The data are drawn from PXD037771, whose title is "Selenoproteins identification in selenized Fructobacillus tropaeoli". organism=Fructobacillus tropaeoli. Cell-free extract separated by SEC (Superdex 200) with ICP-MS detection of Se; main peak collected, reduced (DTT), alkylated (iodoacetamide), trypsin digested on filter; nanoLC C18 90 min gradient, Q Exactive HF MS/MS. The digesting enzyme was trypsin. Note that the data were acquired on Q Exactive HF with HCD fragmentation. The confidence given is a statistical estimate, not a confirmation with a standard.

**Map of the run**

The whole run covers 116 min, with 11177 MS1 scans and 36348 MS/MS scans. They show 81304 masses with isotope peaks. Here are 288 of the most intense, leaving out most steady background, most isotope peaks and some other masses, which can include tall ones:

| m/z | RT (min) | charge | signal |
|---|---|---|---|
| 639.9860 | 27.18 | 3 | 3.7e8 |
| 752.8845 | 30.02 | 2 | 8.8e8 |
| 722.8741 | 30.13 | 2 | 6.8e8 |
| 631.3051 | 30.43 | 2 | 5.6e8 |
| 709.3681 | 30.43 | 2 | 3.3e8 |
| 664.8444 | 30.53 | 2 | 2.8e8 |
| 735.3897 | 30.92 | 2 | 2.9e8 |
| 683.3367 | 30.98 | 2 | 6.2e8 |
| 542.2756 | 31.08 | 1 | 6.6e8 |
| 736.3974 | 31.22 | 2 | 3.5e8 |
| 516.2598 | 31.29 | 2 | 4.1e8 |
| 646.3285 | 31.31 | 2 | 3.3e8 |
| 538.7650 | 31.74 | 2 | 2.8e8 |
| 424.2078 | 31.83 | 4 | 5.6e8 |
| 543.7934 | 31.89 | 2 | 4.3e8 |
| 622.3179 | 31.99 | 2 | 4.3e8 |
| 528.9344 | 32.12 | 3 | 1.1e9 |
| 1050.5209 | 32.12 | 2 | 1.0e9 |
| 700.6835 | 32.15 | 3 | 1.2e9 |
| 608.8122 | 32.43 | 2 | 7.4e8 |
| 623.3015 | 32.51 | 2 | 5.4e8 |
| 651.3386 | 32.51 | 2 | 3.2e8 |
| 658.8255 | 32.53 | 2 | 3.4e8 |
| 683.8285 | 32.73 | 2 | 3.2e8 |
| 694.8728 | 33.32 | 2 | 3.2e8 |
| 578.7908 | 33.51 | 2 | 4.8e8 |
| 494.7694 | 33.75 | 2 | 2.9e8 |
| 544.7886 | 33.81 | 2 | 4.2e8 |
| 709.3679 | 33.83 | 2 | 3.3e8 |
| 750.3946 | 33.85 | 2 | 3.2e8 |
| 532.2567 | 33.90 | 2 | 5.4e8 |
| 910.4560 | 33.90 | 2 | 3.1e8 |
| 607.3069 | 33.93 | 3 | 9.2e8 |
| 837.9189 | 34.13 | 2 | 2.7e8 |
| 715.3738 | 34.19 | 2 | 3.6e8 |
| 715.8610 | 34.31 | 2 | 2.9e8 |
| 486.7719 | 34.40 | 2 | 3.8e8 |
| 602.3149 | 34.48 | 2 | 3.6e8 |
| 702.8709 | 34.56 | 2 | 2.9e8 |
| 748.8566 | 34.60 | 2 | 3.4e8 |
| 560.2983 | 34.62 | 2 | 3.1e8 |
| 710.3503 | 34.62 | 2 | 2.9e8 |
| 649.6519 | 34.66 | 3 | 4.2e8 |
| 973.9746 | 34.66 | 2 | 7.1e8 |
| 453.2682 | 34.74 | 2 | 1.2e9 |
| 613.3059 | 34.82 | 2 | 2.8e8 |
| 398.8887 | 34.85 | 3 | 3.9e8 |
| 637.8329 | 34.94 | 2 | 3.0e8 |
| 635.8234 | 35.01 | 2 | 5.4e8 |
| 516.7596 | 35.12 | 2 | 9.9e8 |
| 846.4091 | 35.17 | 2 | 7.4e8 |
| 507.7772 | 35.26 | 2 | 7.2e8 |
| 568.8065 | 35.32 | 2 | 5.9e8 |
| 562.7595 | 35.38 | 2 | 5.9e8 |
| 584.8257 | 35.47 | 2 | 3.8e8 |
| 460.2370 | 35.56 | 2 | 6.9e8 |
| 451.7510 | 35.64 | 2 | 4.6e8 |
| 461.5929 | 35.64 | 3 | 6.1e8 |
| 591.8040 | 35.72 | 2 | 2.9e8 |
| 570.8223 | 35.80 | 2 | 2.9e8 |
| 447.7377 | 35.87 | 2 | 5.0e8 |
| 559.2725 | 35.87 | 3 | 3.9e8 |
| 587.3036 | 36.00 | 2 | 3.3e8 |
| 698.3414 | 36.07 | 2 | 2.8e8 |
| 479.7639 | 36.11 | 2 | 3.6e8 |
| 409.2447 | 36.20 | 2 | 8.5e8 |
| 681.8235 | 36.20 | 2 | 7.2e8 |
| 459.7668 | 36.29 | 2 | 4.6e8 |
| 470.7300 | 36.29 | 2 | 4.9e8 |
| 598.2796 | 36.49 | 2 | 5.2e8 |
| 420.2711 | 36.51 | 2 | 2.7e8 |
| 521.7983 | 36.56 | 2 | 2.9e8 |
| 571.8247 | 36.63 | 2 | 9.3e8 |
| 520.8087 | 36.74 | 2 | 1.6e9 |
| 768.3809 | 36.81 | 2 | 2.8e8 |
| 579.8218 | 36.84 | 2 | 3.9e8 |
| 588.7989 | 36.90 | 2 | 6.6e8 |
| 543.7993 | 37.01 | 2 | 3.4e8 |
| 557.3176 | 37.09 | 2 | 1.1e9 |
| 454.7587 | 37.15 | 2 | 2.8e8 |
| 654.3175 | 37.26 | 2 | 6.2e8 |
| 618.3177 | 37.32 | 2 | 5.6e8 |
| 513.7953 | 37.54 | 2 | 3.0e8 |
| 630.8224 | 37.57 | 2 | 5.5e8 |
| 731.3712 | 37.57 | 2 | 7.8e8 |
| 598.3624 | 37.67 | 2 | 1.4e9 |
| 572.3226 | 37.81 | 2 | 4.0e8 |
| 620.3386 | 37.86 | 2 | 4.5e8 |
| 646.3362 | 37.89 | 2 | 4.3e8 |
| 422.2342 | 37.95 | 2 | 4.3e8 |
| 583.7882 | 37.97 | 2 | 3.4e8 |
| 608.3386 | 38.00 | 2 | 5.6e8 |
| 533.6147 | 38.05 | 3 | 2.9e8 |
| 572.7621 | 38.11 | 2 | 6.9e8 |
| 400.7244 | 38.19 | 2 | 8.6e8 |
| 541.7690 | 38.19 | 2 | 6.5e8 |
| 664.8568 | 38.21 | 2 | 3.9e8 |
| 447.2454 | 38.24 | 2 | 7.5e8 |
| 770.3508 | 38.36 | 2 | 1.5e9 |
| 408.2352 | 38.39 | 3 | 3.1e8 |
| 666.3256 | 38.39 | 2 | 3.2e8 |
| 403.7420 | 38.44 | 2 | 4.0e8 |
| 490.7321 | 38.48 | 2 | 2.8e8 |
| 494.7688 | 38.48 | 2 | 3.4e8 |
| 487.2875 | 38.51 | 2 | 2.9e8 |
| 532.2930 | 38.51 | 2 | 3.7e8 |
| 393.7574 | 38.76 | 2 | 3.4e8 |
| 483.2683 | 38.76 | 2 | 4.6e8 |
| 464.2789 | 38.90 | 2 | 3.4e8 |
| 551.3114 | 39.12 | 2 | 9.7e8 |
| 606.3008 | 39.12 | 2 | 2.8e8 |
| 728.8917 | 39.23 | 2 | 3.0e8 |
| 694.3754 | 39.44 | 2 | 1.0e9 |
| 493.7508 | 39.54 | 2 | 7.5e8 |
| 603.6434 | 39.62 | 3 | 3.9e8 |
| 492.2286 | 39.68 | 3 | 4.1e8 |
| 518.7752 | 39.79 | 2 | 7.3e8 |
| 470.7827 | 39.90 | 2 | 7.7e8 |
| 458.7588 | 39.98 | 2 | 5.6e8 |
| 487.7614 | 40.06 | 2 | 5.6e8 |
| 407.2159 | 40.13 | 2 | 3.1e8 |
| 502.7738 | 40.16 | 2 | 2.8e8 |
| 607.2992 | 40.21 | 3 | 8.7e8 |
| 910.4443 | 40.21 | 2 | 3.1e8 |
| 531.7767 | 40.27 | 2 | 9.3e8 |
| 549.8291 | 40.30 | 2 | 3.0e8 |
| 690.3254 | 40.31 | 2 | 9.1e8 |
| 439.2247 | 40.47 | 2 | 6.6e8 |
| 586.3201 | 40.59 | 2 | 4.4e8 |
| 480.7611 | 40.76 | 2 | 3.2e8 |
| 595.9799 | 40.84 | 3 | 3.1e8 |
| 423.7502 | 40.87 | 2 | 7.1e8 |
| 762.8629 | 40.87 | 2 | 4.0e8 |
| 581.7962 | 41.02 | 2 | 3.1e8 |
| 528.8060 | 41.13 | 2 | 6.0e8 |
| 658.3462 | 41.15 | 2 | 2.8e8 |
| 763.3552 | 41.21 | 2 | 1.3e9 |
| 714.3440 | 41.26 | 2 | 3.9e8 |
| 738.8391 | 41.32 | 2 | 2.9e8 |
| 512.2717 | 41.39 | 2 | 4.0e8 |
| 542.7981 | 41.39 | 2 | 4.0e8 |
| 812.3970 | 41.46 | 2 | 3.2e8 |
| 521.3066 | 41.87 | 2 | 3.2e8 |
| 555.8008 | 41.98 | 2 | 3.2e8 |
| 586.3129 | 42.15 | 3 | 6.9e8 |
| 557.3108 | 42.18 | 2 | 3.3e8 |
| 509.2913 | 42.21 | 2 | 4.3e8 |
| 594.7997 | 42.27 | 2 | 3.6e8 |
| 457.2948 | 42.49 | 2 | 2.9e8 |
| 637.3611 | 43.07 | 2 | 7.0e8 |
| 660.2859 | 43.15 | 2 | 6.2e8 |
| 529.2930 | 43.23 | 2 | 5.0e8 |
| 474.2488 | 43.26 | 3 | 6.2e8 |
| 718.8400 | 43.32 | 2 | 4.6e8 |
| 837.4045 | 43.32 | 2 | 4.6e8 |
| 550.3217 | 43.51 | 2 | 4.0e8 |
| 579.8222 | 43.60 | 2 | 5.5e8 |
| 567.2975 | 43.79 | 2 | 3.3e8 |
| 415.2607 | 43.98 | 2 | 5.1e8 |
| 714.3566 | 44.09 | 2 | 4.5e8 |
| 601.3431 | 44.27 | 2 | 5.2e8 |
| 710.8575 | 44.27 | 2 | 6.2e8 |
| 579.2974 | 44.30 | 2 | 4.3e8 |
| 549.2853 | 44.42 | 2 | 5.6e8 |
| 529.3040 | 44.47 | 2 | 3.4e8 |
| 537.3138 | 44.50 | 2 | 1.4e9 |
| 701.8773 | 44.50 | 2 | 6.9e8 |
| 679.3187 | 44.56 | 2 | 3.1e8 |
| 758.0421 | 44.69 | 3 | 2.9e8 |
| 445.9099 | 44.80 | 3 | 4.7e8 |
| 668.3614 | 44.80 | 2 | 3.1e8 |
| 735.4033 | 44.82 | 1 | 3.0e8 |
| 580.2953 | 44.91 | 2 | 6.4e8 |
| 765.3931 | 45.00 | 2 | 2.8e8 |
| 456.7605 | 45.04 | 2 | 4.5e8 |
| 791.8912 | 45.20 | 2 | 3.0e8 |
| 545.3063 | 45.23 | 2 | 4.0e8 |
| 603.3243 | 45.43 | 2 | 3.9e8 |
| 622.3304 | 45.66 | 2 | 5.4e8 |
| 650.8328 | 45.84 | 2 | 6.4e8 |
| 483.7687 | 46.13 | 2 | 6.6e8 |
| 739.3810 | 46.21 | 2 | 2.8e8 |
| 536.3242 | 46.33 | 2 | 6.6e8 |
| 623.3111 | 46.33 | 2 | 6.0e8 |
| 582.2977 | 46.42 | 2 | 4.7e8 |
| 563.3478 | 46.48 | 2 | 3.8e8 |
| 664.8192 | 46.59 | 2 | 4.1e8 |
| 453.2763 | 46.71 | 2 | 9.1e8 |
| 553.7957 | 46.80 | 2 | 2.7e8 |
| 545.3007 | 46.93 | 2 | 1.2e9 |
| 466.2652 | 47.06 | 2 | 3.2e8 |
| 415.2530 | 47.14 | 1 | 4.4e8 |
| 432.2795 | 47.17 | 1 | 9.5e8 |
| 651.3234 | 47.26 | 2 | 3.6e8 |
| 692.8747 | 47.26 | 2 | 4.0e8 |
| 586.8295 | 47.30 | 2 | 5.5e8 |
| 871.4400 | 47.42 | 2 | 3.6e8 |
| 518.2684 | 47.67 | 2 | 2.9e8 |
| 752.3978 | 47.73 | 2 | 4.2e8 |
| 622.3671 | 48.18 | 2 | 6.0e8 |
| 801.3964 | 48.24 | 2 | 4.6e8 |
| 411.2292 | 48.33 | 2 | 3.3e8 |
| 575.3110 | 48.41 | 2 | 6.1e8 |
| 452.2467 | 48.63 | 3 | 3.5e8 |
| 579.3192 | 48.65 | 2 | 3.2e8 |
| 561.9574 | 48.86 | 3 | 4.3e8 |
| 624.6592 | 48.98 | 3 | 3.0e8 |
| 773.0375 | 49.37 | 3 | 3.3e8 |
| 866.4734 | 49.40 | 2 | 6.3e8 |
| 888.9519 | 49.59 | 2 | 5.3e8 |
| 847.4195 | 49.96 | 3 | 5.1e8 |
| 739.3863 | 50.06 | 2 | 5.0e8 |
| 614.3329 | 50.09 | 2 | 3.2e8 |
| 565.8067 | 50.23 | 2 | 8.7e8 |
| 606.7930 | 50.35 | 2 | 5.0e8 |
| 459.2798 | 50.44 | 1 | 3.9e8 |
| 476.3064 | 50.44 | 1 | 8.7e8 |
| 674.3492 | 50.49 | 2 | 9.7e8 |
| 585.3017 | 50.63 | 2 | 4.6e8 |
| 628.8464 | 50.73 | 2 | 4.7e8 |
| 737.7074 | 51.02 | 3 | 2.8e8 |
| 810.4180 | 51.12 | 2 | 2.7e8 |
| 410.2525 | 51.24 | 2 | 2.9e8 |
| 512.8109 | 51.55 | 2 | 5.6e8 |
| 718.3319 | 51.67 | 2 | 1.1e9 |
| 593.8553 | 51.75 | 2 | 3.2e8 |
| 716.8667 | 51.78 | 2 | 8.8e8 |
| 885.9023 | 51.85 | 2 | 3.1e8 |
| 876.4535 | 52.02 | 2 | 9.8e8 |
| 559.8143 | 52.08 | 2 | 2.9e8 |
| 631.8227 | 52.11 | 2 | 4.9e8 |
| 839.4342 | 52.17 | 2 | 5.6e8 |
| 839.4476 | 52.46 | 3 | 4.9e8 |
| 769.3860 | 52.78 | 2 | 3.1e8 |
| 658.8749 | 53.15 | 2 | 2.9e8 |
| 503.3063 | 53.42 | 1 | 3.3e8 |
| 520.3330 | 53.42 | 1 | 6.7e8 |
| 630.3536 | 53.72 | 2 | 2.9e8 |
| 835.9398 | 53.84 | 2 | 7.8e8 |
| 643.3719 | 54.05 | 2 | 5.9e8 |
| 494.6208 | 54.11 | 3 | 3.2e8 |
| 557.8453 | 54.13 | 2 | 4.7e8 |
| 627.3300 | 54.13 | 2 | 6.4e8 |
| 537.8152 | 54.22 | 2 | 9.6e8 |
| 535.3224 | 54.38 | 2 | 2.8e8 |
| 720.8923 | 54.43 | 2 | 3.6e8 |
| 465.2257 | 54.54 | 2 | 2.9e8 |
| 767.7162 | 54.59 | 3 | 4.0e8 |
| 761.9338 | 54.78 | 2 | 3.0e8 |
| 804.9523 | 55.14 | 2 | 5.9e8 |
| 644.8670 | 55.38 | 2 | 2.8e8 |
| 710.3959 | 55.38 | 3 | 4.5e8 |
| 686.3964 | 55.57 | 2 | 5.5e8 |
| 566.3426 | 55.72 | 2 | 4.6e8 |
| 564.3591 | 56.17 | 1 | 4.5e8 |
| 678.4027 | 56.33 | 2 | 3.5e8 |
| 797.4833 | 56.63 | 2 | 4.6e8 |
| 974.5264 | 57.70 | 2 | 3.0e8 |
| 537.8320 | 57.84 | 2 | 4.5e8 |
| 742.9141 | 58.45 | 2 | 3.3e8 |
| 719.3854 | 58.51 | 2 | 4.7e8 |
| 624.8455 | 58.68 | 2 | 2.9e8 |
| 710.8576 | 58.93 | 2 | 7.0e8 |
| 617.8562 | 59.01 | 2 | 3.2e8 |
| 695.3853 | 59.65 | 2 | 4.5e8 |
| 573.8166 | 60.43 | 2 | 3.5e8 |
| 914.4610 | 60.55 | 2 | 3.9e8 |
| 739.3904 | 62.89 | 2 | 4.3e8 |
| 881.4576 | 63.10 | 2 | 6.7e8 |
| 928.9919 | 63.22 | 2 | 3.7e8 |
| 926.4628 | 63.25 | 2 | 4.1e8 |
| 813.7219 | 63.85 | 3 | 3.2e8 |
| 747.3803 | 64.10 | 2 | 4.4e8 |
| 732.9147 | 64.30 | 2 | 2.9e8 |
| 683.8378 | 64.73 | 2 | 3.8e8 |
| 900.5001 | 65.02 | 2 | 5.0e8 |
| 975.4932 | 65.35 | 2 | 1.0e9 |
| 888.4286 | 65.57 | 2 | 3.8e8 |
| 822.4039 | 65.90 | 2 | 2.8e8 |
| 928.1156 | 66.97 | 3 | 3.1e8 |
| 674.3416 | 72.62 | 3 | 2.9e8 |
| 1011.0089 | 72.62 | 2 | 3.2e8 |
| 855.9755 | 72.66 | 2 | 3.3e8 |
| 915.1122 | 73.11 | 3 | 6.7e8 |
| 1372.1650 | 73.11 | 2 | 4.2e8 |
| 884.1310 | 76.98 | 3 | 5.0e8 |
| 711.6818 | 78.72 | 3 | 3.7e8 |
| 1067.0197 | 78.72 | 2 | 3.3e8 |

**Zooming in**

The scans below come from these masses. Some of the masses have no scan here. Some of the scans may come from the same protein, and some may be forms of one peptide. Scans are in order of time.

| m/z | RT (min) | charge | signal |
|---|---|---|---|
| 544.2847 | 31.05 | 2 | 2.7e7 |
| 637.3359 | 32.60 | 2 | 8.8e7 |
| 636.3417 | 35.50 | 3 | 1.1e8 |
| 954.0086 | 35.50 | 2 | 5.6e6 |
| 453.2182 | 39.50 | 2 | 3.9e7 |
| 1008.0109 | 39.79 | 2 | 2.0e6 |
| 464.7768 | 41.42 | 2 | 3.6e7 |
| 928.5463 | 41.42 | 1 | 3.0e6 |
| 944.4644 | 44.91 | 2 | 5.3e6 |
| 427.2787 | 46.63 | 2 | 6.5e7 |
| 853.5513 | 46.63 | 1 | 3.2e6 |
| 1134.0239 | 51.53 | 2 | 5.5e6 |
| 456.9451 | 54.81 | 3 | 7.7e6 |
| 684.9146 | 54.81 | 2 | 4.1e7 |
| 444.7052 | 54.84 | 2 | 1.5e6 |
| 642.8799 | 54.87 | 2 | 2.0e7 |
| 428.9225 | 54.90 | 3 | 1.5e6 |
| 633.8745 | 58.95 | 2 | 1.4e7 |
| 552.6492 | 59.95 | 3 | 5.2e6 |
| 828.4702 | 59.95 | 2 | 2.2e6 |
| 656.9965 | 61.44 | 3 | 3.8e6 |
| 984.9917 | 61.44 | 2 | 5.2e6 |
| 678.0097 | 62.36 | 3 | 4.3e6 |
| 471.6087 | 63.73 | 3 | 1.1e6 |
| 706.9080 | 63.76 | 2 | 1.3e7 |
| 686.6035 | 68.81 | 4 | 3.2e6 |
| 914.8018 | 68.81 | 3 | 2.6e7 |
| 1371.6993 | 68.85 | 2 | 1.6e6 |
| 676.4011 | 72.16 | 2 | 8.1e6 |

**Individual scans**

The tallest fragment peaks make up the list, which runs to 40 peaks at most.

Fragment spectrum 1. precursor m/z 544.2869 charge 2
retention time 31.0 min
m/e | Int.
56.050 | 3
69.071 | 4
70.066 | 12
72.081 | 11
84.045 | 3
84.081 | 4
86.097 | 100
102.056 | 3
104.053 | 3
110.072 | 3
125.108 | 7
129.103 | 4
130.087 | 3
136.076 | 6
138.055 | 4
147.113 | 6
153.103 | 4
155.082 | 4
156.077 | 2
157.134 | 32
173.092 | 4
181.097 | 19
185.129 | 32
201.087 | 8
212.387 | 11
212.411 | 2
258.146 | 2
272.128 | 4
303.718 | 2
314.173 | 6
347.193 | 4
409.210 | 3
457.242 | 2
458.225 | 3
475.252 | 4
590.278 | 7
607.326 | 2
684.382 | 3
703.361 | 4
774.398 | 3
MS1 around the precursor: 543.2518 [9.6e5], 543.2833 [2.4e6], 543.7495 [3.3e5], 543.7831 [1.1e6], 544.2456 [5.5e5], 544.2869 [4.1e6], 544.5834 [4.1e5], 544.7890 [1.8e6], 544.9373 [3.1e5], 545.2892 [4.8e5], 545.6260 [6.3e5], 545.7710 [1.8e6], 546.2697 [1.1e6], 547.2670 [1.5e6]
Matched peaks:
y(1) +K	147.113
y(3) +AE	347.193
y(4) +Q	475.252
y(5) +D	590.278
y(6) +L	703.361
y(7) +A	774.398
b(2) +IA	185.129
b(3) +E	314.173
y(1)-H2O	129.103
y(1)-NH3	130.087
y(2)-H2O	258.146
y(4)-H2O	457.242
y(4)-NH3	458.225
a(2)	157.134
int AE-CO	173.092
int AE	201.087
imm. E-H2O	84.045
imm. K-NH3	84.081
imm. L/I	86.097
imm. E	102.056
Best match: IAEALDQAEK (prob. 99%)

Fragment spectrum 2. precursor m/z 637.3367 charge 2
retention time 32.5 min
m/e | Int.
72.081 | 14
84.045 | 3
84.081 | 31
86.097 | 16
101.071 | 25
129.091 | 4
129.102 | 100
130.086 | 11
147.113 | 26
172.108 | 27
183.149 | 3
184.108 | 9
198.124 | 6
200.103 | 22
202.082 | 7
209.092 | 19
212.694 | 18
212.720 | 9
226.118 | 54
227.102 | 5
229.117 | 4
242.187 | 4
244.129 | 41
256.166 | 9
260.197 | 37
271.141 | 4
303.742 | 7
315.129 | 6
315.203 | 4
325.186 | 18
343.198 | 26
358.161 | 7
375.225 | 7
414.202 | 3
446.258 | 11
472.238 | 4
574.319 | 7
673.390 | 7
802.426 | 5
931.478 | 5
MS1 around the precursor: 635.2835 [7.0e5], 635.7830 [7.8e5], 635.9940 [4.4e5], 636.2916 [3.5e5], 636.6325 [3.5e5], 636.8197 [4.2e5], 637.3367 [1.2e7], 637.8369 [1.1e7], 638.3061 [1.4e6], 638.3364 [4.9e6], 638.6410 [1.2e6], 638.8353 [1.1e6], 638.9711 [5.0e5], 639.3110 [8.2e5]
Matched peaks:
y(1) +K	147.113
y(2) +L	260.197
y(3) +D	375.225
y(4) +A	446.258
y(5) +Q	574.319
y(6) +V	673.390
y(7) +E	802.426
y(8) +E	931.478
b(2) +DK	244.129
b(3) +V	343.198
b(4) +E	472.238
y(1)-H2O	129.102
y(1)-NH3	130.086
y(2)-H2O	242.187
b(2)-H2O	226.118
b(2)-NH3	227.102
b(3)-H2O	325.186
a(3)	315.203
int QA-CO	172.108
int QA	200.103
int VE	229.117
int QAD	315.129
int VEE	358.161
imm. V	72.081
imm. E-H2O	84.045
imm. K-NH3	84.081
imm. L/I	86.097
imm. Q	101.071
Best match: DKVEEVQADLK (prob. 99%)

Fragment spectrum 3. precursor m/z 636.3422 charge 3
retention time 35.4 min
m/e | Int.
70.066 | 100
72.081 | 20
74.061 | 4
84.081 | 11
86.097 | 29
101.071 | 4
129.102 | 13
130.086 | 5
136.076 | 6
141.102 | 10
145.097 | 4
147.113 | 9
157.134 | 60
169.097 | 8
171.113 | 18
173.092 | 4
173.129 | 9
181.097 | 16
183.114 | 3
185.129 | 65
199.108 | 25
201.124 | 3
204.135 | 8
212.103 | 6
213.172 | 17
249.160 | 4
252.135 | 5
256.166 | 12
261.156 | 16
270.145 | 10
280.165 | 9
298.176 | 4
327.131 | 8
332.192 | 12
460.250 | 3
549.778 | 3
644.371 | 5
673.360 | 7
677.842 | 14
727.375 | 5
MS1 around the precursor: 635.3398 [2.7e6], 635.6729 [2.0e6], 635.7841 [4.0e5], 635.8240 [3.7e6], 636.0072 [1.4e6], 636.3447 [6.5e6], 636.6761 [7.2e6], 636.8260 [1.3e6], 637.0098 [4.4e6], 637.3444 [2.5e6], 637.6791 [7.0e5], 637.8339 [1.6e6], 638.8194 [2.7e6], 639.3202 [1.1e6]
Matched peaks:
y(1) +K	147.113
y(1)^2	74.061
y(2) +G	204.135
y(3) +G	261.156
y(4) +A	332.192
y(5) +Q	460.250
y(7) +LA	644.371
y(16)^2	677.842
y(17)^2 +V	727.375
b(2) +AI	185.129
b(3) +A	256.166
y(1)-H2O	129.102
y(1)-NH3	130.086
a(2)	157.134
int AP-CO	141.102
int AP	169.097
int PT-CO	171.113
int TV-CO	173.129
int PT-H2O	181.097
int TV-H2O	183.114
int PT	199.108
int TV	201.124
int APT-H2O	252.135
int APT	270.145
int PTV-H2O	280.165
int PTV	298.176
imm. P	70.066
imm. V	72.081
imm. K-NH3	84.081
imm. L/I	86.097
imm. Q	101.071
Best match: AIAPTVGGGGGGRPDLAQAGGK (prob. 90%)

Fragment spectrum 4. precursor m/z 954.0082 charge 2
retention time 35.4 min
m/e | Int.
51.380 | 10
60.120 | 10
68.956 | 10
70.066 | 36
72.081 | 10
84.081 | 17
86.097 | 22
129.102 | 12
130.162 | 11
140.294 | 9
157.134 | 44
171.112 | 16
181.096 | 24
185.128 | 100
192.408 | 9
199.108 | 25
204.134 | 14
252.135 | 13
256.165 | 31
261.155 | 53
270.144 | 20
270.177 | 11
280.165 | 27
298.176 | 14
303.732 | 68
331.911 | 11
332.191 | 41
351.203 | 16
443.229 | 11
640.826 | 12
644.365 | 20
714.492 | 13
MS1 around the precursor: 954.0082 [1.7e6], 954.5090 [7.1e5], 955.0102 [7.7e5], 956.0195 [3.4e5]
Same neutral mass as scan 3, in a different charge state and at about the same time. Recurring here: that scan's b(2), b(3), y(2), y(3), y(4) and y(7).
Matched peaks:
y(2) +GK	204.134
y(3) +G	261.155
y(4) +A	332.191
y(7) +LAQ	644.365
b(2) +AI	185.128
b(3) +A	256.165
y(1)-H2O	129.102
y(5)-NH3	443.229
y(15)-NH3^2	640.826
a(2)	157.134
int PT-CO	171.112
int PT-H2O	181.096
int PT	199.108
int APT-H2O	252.135
int APT	270.144
int PTV-H2O	280.165
int PTV	298.176
imm. P	70.066
imm. V	72.081
imm. K-NH3	84.081
imm. L/I	86.097
Best match: AIAPTVGGGGGGRPDLAQAGGK (prob. 90%)

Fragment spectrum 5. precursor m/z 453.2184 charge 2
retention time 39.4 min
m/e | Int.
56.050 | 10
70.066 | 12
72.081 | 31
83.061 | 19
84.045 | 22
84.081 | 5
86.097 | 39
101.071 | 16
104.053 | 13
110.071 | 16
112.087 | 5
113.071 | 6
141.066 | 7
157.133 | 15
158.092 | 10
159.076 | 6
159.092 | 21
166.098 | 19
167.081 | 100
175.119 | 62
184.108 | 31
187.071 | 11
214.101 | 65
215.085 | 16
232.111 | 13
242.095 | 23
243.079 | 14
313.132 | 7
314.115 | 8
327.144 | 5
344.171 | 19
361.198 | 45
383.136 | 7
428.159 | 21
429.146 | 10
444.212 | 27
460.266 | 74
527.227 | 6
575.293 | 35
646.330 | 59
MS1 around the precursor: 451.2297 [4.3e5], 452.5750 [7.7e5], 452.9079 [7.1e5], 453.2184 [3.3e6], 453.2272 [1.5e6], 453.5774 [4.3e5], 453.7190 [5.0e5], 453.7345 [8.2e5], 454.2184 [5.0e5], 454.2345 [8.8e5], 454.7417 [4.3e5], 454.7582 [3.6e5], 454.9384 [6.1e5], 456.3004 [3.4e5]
Matched peaks:
y(1) +R	175.119
y(2) +W	361.198
y(3) +V	460.266
y(4) +D	575.293
y(5) +A	646.330
y(1)-NH3	158.092
y(2)-NH3	344.171
b(2)-H2O	242.095
b(2)-NH3	243.079
b(3)-H2O	313.132
b(3)-NH3	314.115
b(4)-H2O	428.159
b(4)-NH3	429.146
b(5)-H2O	527.227
a(1)	101.071
a(2)	232.111
precursor-H2O^2	444.212
int AD-CO	159.076
int AD	187.071
imm. V	72.081
imm. Q-NH3	84.045
imm. M	104.053
imm. R-NH3	112.087
imm. W	159.092
Best match: QMADVWR (prob. 99%)

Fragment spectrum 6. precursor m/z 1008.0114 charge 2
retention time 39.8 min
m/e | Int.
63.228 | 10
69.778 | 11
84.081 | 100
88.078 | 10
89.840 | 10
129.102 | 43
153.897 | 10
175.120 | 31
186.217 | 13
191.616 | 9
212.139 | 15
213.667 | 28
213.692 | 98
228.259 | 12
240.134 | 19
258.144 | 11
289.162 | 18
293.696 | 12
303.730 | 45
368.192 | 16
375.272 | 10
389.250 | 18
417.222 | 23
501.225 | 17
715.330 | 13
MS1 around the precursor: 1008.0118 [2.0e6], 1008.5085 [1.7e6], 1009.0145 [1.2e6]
Matched peaks:
y(1) +R	175.120
y(2) +N	289.162
y(3) +Q	417.222
b(2) +KE	258.144
b(4) +QD	501.225
b(6) +VD	715.330
b(2)-H2O	240.134
b(3)-H2O	368.192
imm. K-NH3	84.081
Best match: KEQDVDAATGGIQTALQNR (prob. 90%)

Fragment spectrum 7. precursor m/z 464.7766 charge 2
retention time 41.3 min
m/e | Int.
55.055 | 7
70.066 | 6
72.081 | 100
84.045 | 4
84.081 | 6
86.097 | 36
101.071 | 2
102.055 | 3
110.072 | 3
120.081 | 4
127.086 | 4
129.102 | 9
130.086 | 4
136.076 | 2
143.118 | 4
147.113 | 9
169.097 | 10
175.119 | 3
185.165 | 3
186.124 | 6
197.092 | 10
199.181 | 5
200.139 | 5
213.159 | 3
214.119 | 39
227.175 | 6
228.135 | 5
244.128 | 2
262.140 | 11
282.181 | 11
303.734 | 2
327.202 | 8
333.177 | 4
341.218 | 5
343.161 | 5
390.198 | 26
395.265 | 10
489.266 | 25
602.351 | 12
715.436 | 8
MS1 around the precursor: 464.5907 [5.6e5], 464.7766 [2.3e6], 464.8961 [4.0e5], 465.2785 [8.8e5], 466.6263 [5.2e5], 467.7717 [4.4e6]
Matched peaks:
y(1) +K	147.113
y(2) +D	262.140
y(3) +A	333.177
y(4) +G	390.198
y(5) +V	489.266
y(6) +L	602.351
y(7) +L	715.436
b(2) +VN	214.119
b(3) +L	327.202
y(1)-H2O	129.102
y(1)-NH3	130.086
y(2)-H2O	244.128
b(2)-NH3	197.092
a(2)	186.124
int LV-CO	185.165
int LL-CO	199.181
int NL-CO	200.139
int LV	213.159
int LL	227.175
int NL	228.135
int NLL	341.218
int VGAD	343.161
imm. V	72.081
imm. K-NH3	84.081
imm. L/I	86.097
Best match: VNLLVGADK (prob. 99%)

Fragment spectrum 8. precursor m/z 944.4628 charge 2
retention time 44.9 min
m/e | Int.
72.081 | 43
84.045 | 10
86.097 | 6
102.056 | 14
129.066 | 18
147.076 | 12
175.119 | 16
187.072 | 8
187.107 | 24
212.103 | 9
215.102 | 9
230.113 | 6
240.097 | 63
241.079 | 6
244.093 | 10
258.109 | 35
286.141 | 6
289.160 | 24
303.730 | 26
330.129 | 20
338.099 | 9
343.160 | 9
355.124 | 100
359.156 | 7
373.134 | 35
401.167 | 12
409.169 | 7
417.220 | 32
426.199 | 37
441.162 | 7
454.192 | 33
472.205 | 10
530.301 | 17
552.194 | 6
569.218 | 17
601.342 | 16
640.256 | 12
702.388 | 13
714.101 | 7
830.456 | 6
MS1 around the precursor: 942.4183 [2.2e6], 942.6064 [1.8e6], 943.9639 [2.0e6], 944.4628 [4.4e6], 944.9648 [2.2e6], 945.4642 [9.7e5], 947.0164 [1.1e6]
Matched peaks:
y(1) +R	175.119
y(2) +N	289.160
y(3) +Q	417.220
y(4) +L	530.301
y(5) +A	601.342
y(6) +T	702.388
y(7) +Q	830.456
b(2) +EQ	258.109
b(3) +D	373.134
b(4) +V	472.205
b(2)-H2O	240.097
b(2)-NH3	241.079
b(3)-H2O	355.124
b(4)-H2O	454.192
b(5)-H2O	569.218
b(6)-H2O	640.256
a(1)	102.056
a(2)	230.113
int DA	187.072
int DV-CO	187.107
int DV	215.102
int QD	244.093
int VDA	286.141
int DVD	330.129
int QDV	343.160
int DAAT	359.156
int DVDA	401.167
imm. V	72.081
imm. E-H2O	84.045
imm. L/I	86.097
Best match: EQDVDAATGGIQTALQNR with an M+1 precursor (prob. 99%)

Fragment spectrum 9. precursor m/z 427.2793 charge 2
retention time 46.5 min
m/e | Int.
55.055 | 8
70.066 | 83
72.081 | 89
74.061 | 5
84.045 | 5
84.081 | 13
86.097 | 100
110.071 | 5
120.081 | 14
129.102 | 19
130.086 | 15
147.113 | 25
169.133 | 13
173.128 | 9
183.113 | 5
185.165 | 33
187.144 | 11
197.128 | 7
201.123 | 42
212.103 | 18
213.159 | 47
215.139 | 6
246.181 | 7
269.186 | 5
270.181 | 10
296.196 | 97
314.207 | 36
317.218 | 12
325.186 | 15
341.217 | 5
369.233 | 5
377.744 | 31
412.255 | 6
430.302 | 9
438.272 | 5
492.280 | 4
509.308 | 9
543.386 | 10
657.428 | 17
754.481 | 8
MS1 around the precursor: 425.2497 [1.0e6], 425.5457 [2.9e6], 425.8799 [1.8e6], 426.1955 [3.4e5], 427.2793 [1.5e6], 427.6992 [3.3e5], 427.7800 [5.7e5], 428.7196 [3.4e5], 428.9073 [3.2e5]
Matched peaks:
y(1) +K	147.113
y(2) +V	246.181
y(3) +A	317.218
y(4) +L	430.302
y(5) +L	543.386
y(6) +N	657.428
y(7) +P	754.481
y(7)^2	377.744
b(2) +VP	197.128
y(1)-H2O	129.102
y(1)-NH3	130.086
y(7)-NH3^2	369.233
a(2)	169.133
int PN	212.103
int PNL	325.186
int NLL	341.217
int NLLA	412.255
int PNLL	438.272
int PNLLA	509.308
imm. P	70.066
imm. V	72.081
imm. K-NH3	84.081
imm. L/I	86.097
Best match: VPNLLAVK (prob. 99%)

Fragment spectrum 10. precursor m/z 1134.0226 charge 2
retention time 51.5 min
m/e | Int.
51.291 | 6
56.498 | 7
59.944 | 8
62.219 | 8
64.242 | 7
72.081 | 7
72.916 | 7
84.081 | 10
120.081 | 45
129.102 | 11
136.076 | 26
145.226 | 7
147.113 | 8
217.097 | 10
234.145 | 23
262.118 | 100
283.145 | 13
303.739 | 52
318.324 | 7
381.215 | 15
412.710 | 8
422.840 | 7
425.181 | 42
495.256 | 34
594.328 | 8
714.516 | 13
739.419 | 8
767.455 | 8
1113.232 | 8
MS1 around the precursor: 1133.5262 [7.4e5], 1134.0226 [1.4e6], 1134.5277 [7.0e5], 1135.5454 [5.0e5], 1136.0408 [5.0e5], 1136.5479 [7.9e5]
Matched peaks:
y(1) +K	147.113
y(2) +S	234.145
y(3) +F	381.215
y(4) +N	495.256
y(5) +V	594.328
b(2) +FN	262.118
b(3) +Y	425.181
y(1)-H2O	129.102
imm. V	72.081
imm. K-NH3	84.081
imm. F	120.081
imm. Y	136.076
Best match: FNYFTADSSAQQNPTVNFSK with an M+1 precursor (prob. 80%)

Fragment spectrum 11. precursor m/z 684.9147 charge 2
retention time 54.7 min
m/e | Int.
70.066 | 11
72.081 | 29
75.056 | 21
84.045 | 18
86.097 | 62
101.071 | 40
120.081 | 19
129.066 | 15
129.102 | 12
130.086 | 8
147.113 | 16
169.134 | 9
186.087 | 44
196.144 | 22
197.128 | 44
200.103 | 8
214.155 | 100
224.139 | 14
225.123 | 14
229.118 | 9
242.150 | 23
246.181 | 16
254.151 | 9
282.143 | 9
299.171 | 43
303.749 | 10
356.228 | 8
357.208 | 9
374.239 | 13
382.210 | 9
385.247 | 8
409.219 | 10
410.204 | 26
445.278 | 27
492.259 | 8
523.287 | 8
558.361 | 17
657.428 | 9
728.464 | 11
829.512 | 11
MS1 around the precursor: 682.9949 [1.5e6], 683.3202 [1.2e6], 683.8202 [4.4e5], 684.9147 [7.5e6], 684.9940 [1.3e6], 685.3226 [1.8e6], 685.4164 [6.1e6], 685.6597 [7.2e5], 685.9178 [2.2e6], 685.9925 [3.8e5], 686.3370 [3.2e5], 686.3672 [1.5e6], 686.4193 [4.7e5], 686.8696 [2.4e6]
Matched peaks:
y(1) +K	147.113
y(2) +V	246.181
y(3) +Q	374.239
y(4) +A	445.278
y(5) +I	558.361
y(6) +V	657.428
y(7) +A	728.464
y(8) +T	829.512
b(2) +QI	242.150
b(3) +G	299.171
y(1)-H2O	129.102
y(1)-NH3	130.086
y(3)-H2O	356.228
b(2)-H2O	224.139
b(2)-NH3	225.123
b(3)-NH3	282.143
b(4)-H2O	409.219
b(4)-NH3	410.204
b(5)-NH3	523.287
a(1)	101.071
a(2)	214.155
int GQ	186.087
int AQ	200.103
int LTAV	385.247
imm. V	72.081
imm. Q-NH3	84.045
imm. L/I	86.097
Best match: QIGQLTAVIAQVK (prob. 99%)

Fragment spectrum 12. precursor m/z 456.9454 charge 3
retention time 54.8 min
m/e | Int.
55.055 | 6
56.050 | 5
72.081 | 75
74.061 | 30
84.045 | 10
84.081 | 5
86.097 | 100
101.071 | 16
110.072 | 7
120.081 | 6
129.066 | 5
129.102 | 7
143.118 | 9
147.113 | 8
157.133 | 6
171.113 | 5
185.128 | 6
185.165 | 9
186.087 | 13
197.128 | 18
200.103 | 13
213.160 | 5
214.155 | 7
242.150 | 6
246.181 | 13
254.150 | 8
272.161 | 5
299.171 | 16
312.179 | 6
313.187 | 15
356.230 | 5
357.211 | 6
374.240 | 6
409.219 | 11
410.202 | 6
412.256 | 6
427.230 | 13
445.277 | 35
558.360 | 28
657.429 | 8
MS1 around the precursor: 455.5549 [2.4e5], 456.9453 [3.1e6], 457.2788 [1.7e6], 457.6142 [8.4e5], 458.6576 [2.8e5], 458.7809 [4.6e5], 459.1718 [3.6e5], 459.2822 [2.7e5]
The same neutral mass as scan 11, in a different charge state and at about the same time. Shared peaks include that scan's b(2), b(3), y(1), y(2), y(3), y(4), y(5) and y(6).
Matched peaks:
y(1) +K	147.113
y(1)^2	74.061
y(2) +V	246.181
y(3) +Q	374.240
y(4) +A	445.277
y(5) +I	558.360
y(6) +V	657.429
b(2) +QI	242.150
b(3) +G	299.171
b(4) +Q	427.230
y(1)-H2O	129.102
y(3)-H2O	356.230
y(3)-NH3	357.211
b(4)-H2O	409.219
b(4)-NH3	410.202
a(1)	101.071
a(2)	214.155
int IG-CO	143.118
int IA-CO	157.133
int IG	171.113
int IA	185.128
int VI-CO	185.165
int GQ	186.087
int AQ	200.103
int VI	213.160
int TAV-H2O	254.150
int TAV	272.161
int IAQ	313.187
int IGQL	412.256
imm. V	72.081
imm. Q-NH3	84.045
imm. K-NH3	84.081
imm. L/I	86.097
Best match: QIGQLTAVIAQVK (prob. 99%)

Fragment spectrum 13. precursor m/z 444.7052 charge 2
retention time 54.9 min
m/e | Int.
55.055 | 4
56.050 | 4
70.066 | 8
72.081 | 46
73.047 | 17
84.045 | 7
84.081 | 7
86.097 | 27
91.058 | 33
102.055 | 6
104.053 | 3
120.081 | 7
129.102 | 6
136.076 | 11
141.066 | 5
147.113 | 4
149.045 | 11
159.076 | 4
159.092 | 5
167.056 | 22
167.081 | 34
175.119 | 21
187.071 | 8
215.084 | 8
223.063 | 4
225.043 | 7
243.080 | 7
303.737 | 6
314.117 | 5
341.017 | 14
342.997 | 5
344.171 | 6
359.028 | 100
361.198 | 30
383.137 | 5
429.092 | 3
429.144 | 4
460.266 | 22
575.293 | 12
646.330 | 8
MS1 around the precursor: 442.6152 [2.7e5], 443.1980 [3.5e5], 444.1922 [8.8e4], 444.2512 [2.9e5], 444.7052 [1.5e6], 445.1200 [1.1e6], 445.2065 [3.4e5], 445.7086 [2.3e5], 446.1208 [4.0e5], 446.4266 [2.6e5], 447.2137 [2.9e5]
Compared with scan 5, the neutral mass is about 17.03 Da lighter. The peaks in common include scan 5's y(1), y(2), y(3), y(4) and y(5).
Matched peaks:
y(1) +R	175.119
y(2) +W	361.198
y(3) +V	460.266
y(4) +D	575.293
y(5) +A	646.330
b(2) +[-17.0265]-QM	243.080
b(3) +A	314.117
b(4) +D	429.144
y(2)-NH3	344.171
a(1)	84.045
a(2)	215.084
imm. V	72.081
imm. M	104.053
imm. W	159.092
Best match: [-17.0265]-QMADVWR (prob. 99%)

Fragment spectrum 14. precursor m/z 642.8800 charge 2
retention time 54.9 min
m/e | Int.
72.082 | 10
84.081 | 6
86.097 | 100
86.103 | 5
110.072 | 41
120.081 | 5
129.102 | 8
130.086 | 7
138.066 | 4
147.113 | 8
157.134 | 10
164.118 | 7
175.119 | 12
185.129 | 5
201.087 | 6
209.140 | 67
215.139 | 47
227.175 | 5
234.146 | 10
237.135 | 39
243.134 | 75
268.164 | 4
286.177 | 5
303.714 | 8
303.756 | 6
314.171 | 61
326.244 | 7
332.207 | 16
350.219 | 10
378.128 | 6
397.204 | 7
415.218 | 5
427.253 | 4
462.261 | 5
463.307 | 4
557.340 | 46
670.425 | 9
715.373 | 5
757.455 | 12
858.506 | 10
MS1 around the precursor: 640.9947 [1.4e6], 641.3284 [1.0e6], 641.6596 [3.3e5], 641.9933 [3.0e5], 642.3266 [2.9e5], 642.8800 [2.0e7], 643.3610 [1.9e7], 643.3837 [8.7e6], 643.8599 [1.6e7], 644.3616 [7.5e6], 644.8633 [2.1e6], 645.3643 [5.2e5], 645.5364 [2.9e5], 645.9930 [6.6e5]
Matched peaks:
y(1) +R	175.119
y(5)	557.340
y(6) +I	670.425
y(7) +S	757.455
y(8) +T	858.506
b(2) +IE	243.134
b(3) +A	314.171
b(4) +L	427.253
a(2)	215.139
a(3)	286.177
int AL-CO	157.134
int AL	185.129
int EA	201.087
int EALT	415.218
imm. L/I	86.097
Best match: IEALTSIPALTR (prob. 99%)

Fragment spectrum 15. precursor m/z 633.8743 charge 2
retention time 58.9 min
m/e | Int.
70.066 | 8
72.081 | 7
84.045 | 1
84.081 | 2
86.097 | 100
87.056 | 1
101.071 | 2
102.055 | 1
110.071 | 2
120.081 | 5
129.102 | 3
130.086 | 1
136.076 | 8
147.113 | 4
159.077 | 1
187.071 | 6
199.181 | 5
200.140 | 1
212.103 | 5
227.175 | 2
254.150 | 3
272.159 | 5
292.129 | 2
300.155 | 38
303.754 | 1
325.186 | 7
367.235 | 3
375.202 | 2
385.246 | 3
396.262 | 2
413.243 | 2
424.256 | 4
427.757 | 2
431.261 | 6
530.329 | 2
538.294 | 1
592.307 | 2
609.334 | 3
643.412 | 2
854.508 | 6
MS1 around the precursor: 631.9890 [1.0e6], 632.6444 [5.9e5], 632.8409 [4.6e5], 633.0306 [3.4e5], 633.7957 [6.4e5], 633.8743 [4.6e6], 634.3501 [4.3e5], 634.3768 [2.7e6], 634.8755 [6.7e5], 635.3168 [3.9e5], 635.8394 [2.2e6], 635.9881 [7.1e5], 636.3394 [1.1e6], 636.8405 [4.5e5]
Matched peaks:
y(1) +K	147.113
y(4) +NAV	431.261
y(5) +V	530.329
y(6) +L	643.412
y(8) +PN	854.508
y(8)^2	427.757
b(2) +AD	187.071
b(3) +L	300.155
b(4) +I	413.243
y(1)-H2O	129.102
y(1)-NH3	130.086
a(2)	159.077
a(3)	272.159
a(4)	385.246
int LI-CO	199.181
int PN	212.103
int LI	227.175
int IPN	325.186
int PNLV	424.256
int PNLVN	538.294
int PNLVNA	609.334
imm. P	70.066
imm. V	72.081
imm. K-NH3	84.081
imm. L/I	86.097
imm. N	87.056
Best match: ADLIPNLVNAVK (prob. 99%)

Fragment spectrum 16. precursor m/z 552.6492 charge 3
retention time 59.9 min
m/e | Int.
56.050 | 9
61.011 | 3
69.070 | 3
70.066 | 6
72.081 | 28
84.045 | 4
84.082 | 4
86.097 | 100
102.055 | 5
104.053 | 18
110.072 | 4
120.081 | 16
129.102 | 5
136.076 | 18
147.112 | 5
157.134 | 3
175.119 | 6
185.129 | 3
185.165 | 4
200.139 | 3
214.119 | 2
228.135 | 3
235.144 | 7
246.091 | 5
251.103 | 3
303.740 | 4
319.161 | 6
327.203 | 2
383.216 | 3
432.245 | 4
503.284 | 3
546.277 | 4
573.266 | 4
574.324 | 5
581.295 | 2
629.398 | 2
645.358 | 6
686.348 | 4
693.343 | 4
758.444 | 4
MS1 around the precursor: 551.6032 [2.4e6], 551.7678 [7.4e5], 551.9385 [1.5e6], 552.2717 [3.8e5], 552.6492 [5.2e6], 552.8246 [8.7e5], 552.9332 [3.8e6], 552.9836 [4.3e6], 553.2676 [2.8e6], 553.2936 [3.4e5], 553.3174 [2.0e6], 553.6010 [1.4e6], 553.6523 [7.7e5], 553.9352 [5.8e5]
Matched peaks:
y(1) +K	147.112
y(3) +GD	319.161
y(4) +I	432.245
y(5) +A	503.284
y(6) +A	574.324
y(7) +A	645.358
y(8) +L	758.444
b(6)	573.266
b(7) +I	686.348
y(1)-H2O	129.102
int LA-CO	157.134
int LA	185.129
int NI-CO	200.139
int AAA	214.119
int NI	228.135
int LAAA	327.203
imm. V	72.081
imm. K-NH3	84.082
imm. L/I	86.097
Best match: DKGASNILVLAAAIGDK (prob. 99%)

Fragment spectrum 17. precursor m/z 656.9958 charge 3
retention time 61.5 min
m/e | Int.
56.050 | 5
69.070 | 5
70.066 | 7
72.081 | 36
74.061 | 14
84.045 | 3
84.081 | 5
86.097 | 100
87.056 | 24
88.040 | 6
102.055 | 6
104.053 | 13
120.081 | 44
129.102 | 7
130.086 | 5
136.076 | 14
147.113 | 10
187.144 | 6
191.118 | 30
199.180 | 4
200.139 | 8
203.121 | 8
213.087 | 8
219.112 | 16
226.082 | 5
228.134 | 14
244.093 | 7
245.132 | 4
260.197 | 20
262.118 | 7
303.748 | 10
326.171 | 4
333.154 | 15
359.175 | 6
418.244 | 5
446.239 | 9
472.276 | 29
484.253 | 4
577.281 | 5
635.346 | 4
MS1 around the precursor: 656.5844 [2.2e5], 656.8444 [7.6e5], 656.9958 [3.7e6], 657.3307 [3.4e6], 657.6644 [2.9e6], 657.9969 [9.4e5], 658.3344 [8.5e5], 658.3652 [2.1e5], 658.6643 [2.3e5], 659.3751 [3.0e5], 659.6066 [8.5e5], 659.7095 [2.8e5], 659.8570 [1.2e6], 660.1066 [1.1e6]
Matched peaks:
y(1) +K	147.113
y(1)^2	74.061
y(2) +L	260.197
y(4) +PD	472.276
y(5) +Y	635.346
b(2) +AF	219.112
b(3) +N	333.154
b(4) +L	446.239
b(5) +M	577.281
y(1)-H2O	129.102
y(1)-NH3	130.086
a(2)	191.118
a(4)	418.244
int NL-CO	200.139
int PD	213.087
int NE-H2O	226.082
int NL	228.134
int NE	244.093
int LM	245.132
int FN	262.118
int PDL	326.171
int NLM	359.175
imm. P	70.066
imm. V	72.081
imm. E-H2O	84.045
imm. K-NH3	84.081
imm. L/I	86.097
imm. N	87.056
imm. D	88.040
imm. E	102.055
imm. M	104.053
imm. F	120.081
imm. Y	136.076
Best match: AFNLMVSTINENYPDLK (prob. 99%)

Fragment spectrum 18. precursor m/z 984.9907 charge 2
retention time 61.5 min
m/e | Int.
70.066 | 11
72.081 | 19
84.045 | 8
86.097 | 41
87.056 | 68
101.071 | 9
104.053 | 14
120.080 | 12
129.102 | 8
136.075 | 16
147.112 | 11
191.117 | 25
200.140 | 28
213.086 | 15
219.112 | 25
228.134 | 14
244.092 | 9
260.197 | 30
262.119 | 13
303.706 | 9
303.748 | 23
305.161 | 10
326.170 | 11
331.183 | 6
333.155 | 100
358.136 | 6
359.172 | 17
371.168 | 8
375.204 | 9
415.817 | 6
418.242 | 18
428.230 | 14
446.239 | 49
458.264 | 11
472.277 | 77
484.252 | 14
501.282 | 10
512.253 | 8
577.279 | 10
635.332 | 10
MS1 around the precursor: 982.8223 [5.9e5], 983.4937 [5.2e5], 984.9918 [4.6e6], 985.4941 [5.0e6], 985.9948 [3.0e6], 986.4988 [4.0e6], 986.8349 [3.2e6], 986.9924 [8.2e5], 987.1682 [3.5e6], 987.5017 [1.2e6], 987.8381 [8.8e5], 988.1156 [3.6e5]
Same neutral mass as scan 17, at another charge and at about the same time. The peaks in common include that scan's b(2), b(3), b(4), b(5), y(1), y(2), y(4) and y(5).
Matched peaks:
y(1) +K	147.112
y(2) +L	260.197
y(4) +PD	472.277
y(5) +Y	635.332
b(2) +AF	219.112
b(3) +N	333.155
b(4) +L	446.239
b(5) +M	577.279
y(1)-H2O	129.102
b(4)-H2O	428.230
a(2)	191.117
a(3)	305.161
a(4)	418.242
int NL-CO	200.140
int PD	213.086
int NL	228.134
int NE	244.092
int FN	262.119
int PDL	326.170
int NEN	358.136
int NLM	359.172
int FNL	375.204
imm. P	70.066
imm. V	72.081
imm. E-H2O	84.045
imm. L/I	86.097
imm. N	87.056
imm. M	104.053
imm. F	120.080
imm. Y	136.075
Best match: AFNLMVSTINENYPDLK (prob. 99%)

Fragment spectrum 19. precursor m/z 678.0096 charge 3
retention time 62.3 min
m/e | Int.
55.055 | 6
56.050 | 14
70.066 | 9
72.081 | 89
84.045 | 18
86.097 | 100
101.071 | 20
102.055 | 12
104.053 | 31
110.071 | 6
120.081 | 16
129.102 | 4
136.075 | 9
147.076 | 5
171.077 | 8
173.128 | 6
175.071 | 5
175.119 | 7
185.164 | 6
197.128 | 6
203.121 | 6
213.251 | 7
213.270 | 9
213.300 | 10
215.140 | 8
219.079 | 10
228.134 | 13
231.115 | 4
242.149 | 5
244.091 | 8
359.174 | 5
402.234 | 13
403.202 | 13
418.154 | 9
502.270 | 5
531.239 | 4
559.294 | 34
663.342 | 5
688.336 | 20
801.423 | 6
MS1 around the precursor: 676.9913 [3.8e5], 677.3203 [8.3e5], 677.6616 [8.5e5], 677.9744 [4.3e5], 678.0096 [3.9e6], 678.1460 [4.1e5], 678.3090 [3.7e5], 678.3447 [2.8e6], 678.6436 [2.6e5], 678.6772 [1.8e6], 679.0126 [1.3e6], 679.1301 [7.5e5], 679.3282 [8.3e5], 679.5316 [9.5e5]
Matched peaks:
y(1) +R	175.119
y(3) +NN	403.202
y(4) +V	502.270
y(5) +G	559.294
y(6) +E	688.336
y(7) +L	801.423
b(2) +SS	175.071
b(4) +DQ	418.154
b(5) +I	531.239
a(2)	147.076
int TL-H2O	197.128
int MV-CO	203.121
int TL	215.140
int VQ	228.134
int MV	231.115
int QI	242.149
int DQ	244.091
int MVQ	359.174
imm. V	72.081
imm. E-H2O	84.045
imm. L/I	86.097
imm. Q	101.071
imm. E	102.055
imm. M	104.053
Best match: SSDQIQTLMVQLEGVNNR (prob. 99%)

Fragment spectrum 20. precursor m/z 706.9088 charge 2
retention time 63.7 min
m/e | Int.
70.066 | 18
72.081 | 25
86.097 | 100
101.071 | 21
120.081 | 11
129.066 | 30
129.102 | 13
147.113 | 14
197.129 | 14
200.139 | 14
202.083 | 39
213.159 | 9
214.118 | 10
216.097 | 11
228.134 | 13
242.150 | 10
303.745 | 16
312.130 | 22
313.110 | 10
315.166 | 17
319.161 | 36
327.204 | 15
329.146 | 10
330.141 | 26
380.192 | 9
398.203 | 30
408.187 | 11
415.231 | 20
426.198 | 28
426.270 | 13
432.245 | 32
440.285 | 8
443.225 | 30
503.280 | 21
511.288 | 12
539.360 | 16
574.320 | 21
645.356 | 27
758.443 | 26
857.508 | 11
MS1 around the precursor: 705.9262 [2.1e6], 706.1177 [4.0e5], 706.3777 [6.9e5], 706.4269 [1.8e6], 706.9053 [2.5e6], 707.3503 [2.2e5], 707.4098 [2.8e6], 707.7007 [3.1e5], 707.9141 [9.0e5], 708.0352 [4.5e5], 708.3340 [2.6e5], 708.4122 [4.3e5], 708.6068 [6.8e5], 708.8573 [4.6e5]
Against scan 16, this peptide measures about 243.12 Da lighter. The peaks in common include scan 16's y(1), y(3), y(4), y(5), y(6), y(7) and y(8). Moved by the same mass: that scan's b(6) to 330.141 (b(4) here), b(7) to 443.225 (b(5) here).
Matched peaks:
y(1) +K	147.113
y(3) +GD	319.161
y(4) +I	432.245
y(5) +A	503.280
y(6) +A	574.320
y(7) +A	645.356
y(8) +L	758.443
y(9) +V	857.508
b(2) +GA	129.066
b(3) +S	216.097
b(4) +N	330.141
b(5) +I	443.225
y(1)-H2O	129.102
b(4)-H2O	312.130
b(4)-NH3	313.110
b(5)-NH3	426.198
a(2)	101.071
a(5)	415.231
int NI-CO	200.139
int SN	202.083
int LV	213.159
int AAA	214.118
int NI	228.134
int AIG	242.150
int SNI	315.166
int LAAA	327.204
int NILV	440.285
imm. V	72.081
imm. L/I	86.097
Best match: GASNILVLAAAIGDK (prob. 99%)

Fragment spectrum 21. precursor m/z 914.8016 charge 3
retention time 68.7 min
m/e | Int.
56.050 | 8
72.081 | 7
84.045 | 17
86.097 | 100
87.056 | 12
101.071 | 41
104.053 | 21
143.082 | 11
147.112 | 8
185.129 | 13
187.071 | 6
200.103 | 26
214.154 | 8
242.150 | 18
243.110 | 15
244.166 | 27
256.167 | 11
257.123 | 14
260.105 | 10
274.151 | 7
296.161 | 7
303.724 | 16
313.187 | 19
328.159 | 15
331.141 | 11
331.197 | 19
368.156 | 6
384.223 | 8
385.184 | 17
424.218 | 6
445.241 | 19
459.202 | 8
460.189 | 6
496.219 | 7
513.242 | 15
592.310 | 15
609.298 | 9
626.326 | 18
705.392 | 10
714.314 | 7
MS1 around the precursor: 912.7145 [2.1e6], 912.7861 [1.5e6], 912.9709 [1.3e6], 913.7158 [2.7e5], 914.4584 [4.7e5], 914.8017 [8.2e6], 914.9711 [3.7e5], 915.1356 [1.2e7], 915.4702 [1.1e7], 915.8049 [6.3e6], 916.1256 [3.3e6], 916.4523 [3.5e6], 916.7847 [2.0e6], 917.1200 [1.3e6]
Matched peaks:
y(1) +K	147.112
y(2) +P	244.166
y(3) +S	331.197
y(4) +N	445.241
y(5) +F	592.310
y(6) +L	705.392
b(2) +AA	143.082
b(3) +N	257.123
b(4) +Q	385.184
b(5) +Q	513.242
b(6) +I	626.326
y(3)-H2O	313.187
b(4)-NH3	368.156
b(5)-NH3	496.219
b(6)-NH3	609.298
int LA	185.129
int GE	187.071
int QA	200.103
int QI-CO	214.154
int QI	242.150
int NQ	243.110
int LAA	256.167
int MQ	260.105
int QAQ	328.159
int AMQ	331.141
int AQLA	384.223
int MQAQ	459.202
int EAMQ	460.189
imm. E-H2O	84.045
imm. L/I	86.097
imm. N	87.056
imm. Q	101.071
imm. M	104.053
Best match: AANQQIEAMQAQLAALQAGELFNSPK (prob. 90%)

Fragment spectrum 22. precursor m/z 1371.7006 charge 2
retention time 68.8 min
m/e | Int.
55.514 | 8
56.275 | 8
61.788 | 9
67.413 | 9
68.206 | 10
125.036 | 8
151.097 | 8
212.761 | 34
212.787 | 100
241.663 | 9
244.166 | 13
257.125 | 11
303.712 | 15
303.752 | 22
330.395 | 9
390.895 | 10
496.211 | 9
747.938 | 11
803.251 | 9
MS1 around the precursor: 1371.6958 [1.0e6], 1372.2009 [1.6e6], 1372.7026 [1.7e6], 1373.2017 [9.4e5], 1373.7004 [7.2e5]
Matched peaks:
y(2) +PK	244.166
b(3) +AAN	257.125
b(5)-NH3	496.211
Best match: AANQQIEAMQAQLAALQAGELFNSPK (prob. 60%)

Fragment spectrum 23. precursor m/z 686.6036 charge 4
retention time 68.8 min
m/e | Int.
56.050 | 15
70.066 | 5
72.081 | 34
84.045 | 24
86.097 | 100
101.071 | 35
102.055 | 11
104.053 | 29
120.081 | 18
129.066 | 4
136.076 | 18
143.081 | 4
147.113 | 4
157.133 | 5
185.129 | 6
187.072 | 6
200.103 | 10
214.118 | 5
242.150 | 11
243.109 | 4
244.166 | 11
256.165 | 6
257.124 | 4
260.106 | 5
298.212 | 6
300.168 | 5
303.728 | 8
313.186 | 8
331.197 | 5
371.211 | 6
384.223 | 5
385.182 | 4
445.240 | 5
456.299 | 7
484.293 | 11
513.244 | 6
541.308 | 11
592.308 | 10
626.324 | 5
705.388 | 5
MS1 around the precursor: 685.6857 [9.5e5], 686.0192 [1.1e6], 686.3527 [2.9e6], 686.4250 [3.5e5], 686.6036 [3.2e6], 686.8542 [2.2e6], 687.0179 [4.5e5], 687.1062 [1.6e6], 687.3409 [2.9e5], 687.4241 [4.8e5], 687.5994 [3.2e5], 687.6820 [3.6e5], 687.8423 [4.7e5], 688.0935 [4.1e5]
Matched peaks:
y(1) +K	147.113
y(2) +P	244.166
y(3) +S	331.197
y(4) +N	445.240
y(5) +F	592.308
y(6) +L	705.388
b(2) +AA	143.081
b(3) +N	257.124
b(4) +Q	385.182
b(5) +Q	513.244
b(6) +I	626.324
y(3)-H2O	313.186
y(4)-H2O^2	214.118
int AG	129.066
int LA-CO	157.133
int LA	185.129
int GE	187.072
int QA	200.103
int QI	242.150
int NQ	243.109
int LAA	256.165
int MQ	260.106
int AQLA	384.223
imm. P	70.066
imm. E-H2O	84.045
imm. L/I	86.097
imm. Q	101.071
imm. E	102.055
imm. M	104.053
imm. F	120.081
Best match: AANQQIEAMQAQLAALQAGELFNSPK with an M+1 precursor (prob. 90%)

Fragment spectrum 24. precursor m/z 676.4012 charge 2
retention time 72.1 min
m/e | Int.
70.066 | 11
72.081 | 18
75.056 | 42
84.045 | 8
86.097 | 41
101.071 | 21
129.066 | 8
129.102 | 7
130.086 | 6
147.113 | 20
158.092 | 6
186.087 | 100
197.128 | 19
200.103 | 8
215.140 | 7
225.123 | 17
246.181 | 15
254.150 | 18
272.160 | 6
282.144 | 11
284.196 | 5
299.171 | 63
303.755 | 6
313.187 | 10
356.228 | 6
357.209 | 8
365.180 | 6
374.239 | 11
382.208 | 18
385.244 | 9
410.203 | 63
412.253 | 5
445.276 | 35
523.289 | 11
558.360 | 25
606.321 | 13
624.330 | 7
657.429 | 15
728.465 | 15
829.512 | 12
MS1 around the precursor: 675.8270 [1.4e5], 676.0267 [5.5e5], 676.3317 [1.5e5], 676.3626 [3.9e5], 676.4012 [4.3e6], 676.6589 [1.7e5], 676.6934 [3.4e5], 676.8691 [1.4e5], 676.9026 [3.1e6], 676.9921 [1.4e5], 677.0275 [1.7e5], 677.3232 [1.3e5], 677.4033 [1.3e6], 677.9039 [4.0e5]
Compared with scan 12, the neutral mass is about 17.03 Da lighter. Recurring here: that scan's y(1), y(2), y(3), y(4), y(5) and y(6). Shifted by that mass: scan 12's b(2) to 225.123, b(3) to 282.144, b(4) to 410.203.
Matched peaks:
y(1) +K	147.113
y(2) +V	246.181
y(3) +Q	374.239
y(4) +A	445.276
y(5) +I	558.360
y(6) +V	657.429
y(7) +A	728.465
y(8) +T	829.512
b(2) +[-17.0265]-QI	225.123
b(3) +G	282.144
b(4) +Q	410.203
b(5) +L	523.289
b(6) +T	624.330
y(1)-H2O	129.102
y(1)-NH3	130.086
y(3)-H2O	356.228
y(3)-NH3	357.209
b(6)-H2O	606.321
a(1)	84.045
a(2)	197.128
a(3)	254.150
a(4)	382.208
int GQ-CO	158.092
int GQ	186.087
int AQ	200.103
int LT	215.140
int TAV	272.160
int AVI	284.196
int IGQ	299.171
int IAQ	313.187
int LTAV	385.244
int IGQL	412.253
imm. V	72.081
imm. L/I	86.097
imm. Q	101.071
Best match: [-17.0265]-QIGQLTAVIAQVK (prob. 99%)

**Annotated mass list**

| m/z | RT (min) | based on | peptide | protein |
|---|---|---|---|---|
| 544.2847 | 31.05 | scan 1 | IAEALDQAEK | alaS |
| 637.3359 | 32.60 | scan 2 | DKVEEVQADLK | alaS |
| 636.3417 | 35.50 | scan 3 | AIAPTVGGGGGGRPDLAQAGGK | alaS |
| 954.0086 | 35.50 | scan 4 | AIAPTVGGGGGGRPDLAQAGGK | alaS |
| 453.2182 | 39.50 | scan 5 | QMADVWR | alaS |
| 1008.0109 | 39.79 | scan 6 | KEQDVDAATGGIQTALQNR | Lipoprotein antigen LemA family (LemA) (A0ABN9YRD2) |
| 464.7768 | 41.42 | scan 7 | VNLLVGADK | alaS |
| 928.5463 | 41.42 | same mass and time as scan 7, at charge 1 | VNLLVGADK | alaS |
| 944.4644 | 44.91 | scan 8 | EQDVDAATGGIQTALQNR with an M+1 precursor | Lipoprotein antigen LemA family (LemA) (A0ABN9YRD2) |
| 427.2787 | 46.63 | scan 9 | VPNLLAVK | alaS |
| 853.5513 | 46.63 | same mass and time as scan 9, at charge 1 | VPNLLAVK | alaS |
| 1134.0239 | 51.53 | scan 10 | FNYFTADSSAQQNPTVNFSK with an M+1 precursor (uncertain) | Lipoprotein antigen LemA family (LemA) (A0ABN9YRD2), if the peptide is right |
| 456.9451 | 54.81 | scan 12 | QIGQLTAVIAQVK | alaS |
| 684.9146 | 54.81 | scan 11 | QIGQLTAVIAQVK | alaS |
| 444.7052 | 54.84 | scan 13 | [-17.0265]-QMADVWR | alaS |
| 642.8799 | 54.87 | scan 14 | IEALTSIPALTR | alaS |
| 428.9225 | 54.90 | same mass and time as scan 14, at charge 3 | IEALTSIPALTR | alaS |
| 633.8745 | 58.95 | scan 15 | ADLIPNLVNAVK | Lipoprotein antigen LemA family (LemA) (A0ABN9YRD2) |
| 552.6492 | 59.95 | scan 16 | DKGASNILVLAAAIGDK | alaS |
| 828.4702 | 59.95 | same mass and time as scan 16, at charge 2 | DKGASNILVLAAAIGDK | alaS |
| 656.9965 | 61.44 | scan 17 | AFNLMVSTINENYPDLK | Lipoprotein antigen LemA family (LemA) (A0ABN9YRD2) |
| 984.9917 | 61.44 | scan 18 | AFNLMVSTINENYPDLK | Lipoprotein antigen LemA family (LemA) (A0ABN9YRD2) |
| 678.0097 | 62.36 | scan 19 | SSDQIQTLMVQLEGVNNR | Lipoprotein antigen LemA family (LemA) (A0ABN9YRD2) |
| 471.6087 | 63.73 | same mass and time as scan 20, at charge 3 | GASNILVLAAAIGDK | alaS |
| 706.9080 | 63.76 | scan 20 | GASNILVLAAAIGDK | alaS |
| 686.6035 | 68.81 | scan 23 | AANQQIEAMQAQLAALQAGELFNSPK with an M+1 precursor | alaS |
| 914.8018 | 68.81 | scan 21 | AANQQIEAMQAQLAALQAGELFNSPK | alaS |
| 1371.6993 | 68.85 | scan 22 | AANQQIEAMQAQLAALQAGELFNSPK (uncertain) | alaS, if the peptide is right |
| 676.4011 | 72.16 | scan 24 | [-17.0265]-QIGQLTAVIAQVK | alaS |

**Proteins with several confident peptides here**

- Scans 1, 2, 3, 4, 5, 7, 9, 11, 12, 13, 14, 16, 20, 21, 23 and 24: 11 peptides of Alanine--tRNA ligase (alaS, A0ABM9MYZ5). These scans cover residues 712-723, 740-797, 806-838, 853-874 and 879-888 of its 893 residues. Scan 22 may belong here too.
- Scans 6, 8, 15, 17, 18 and 19: 5 peptides of Lipoprotein antigen LemA family (LemA) (R53137_KAKDMLNK_00781, A0ABN9YRD2). These scans cover residues 43-73 and 119-153 of its 208 residues. Scan 10 may belong here too.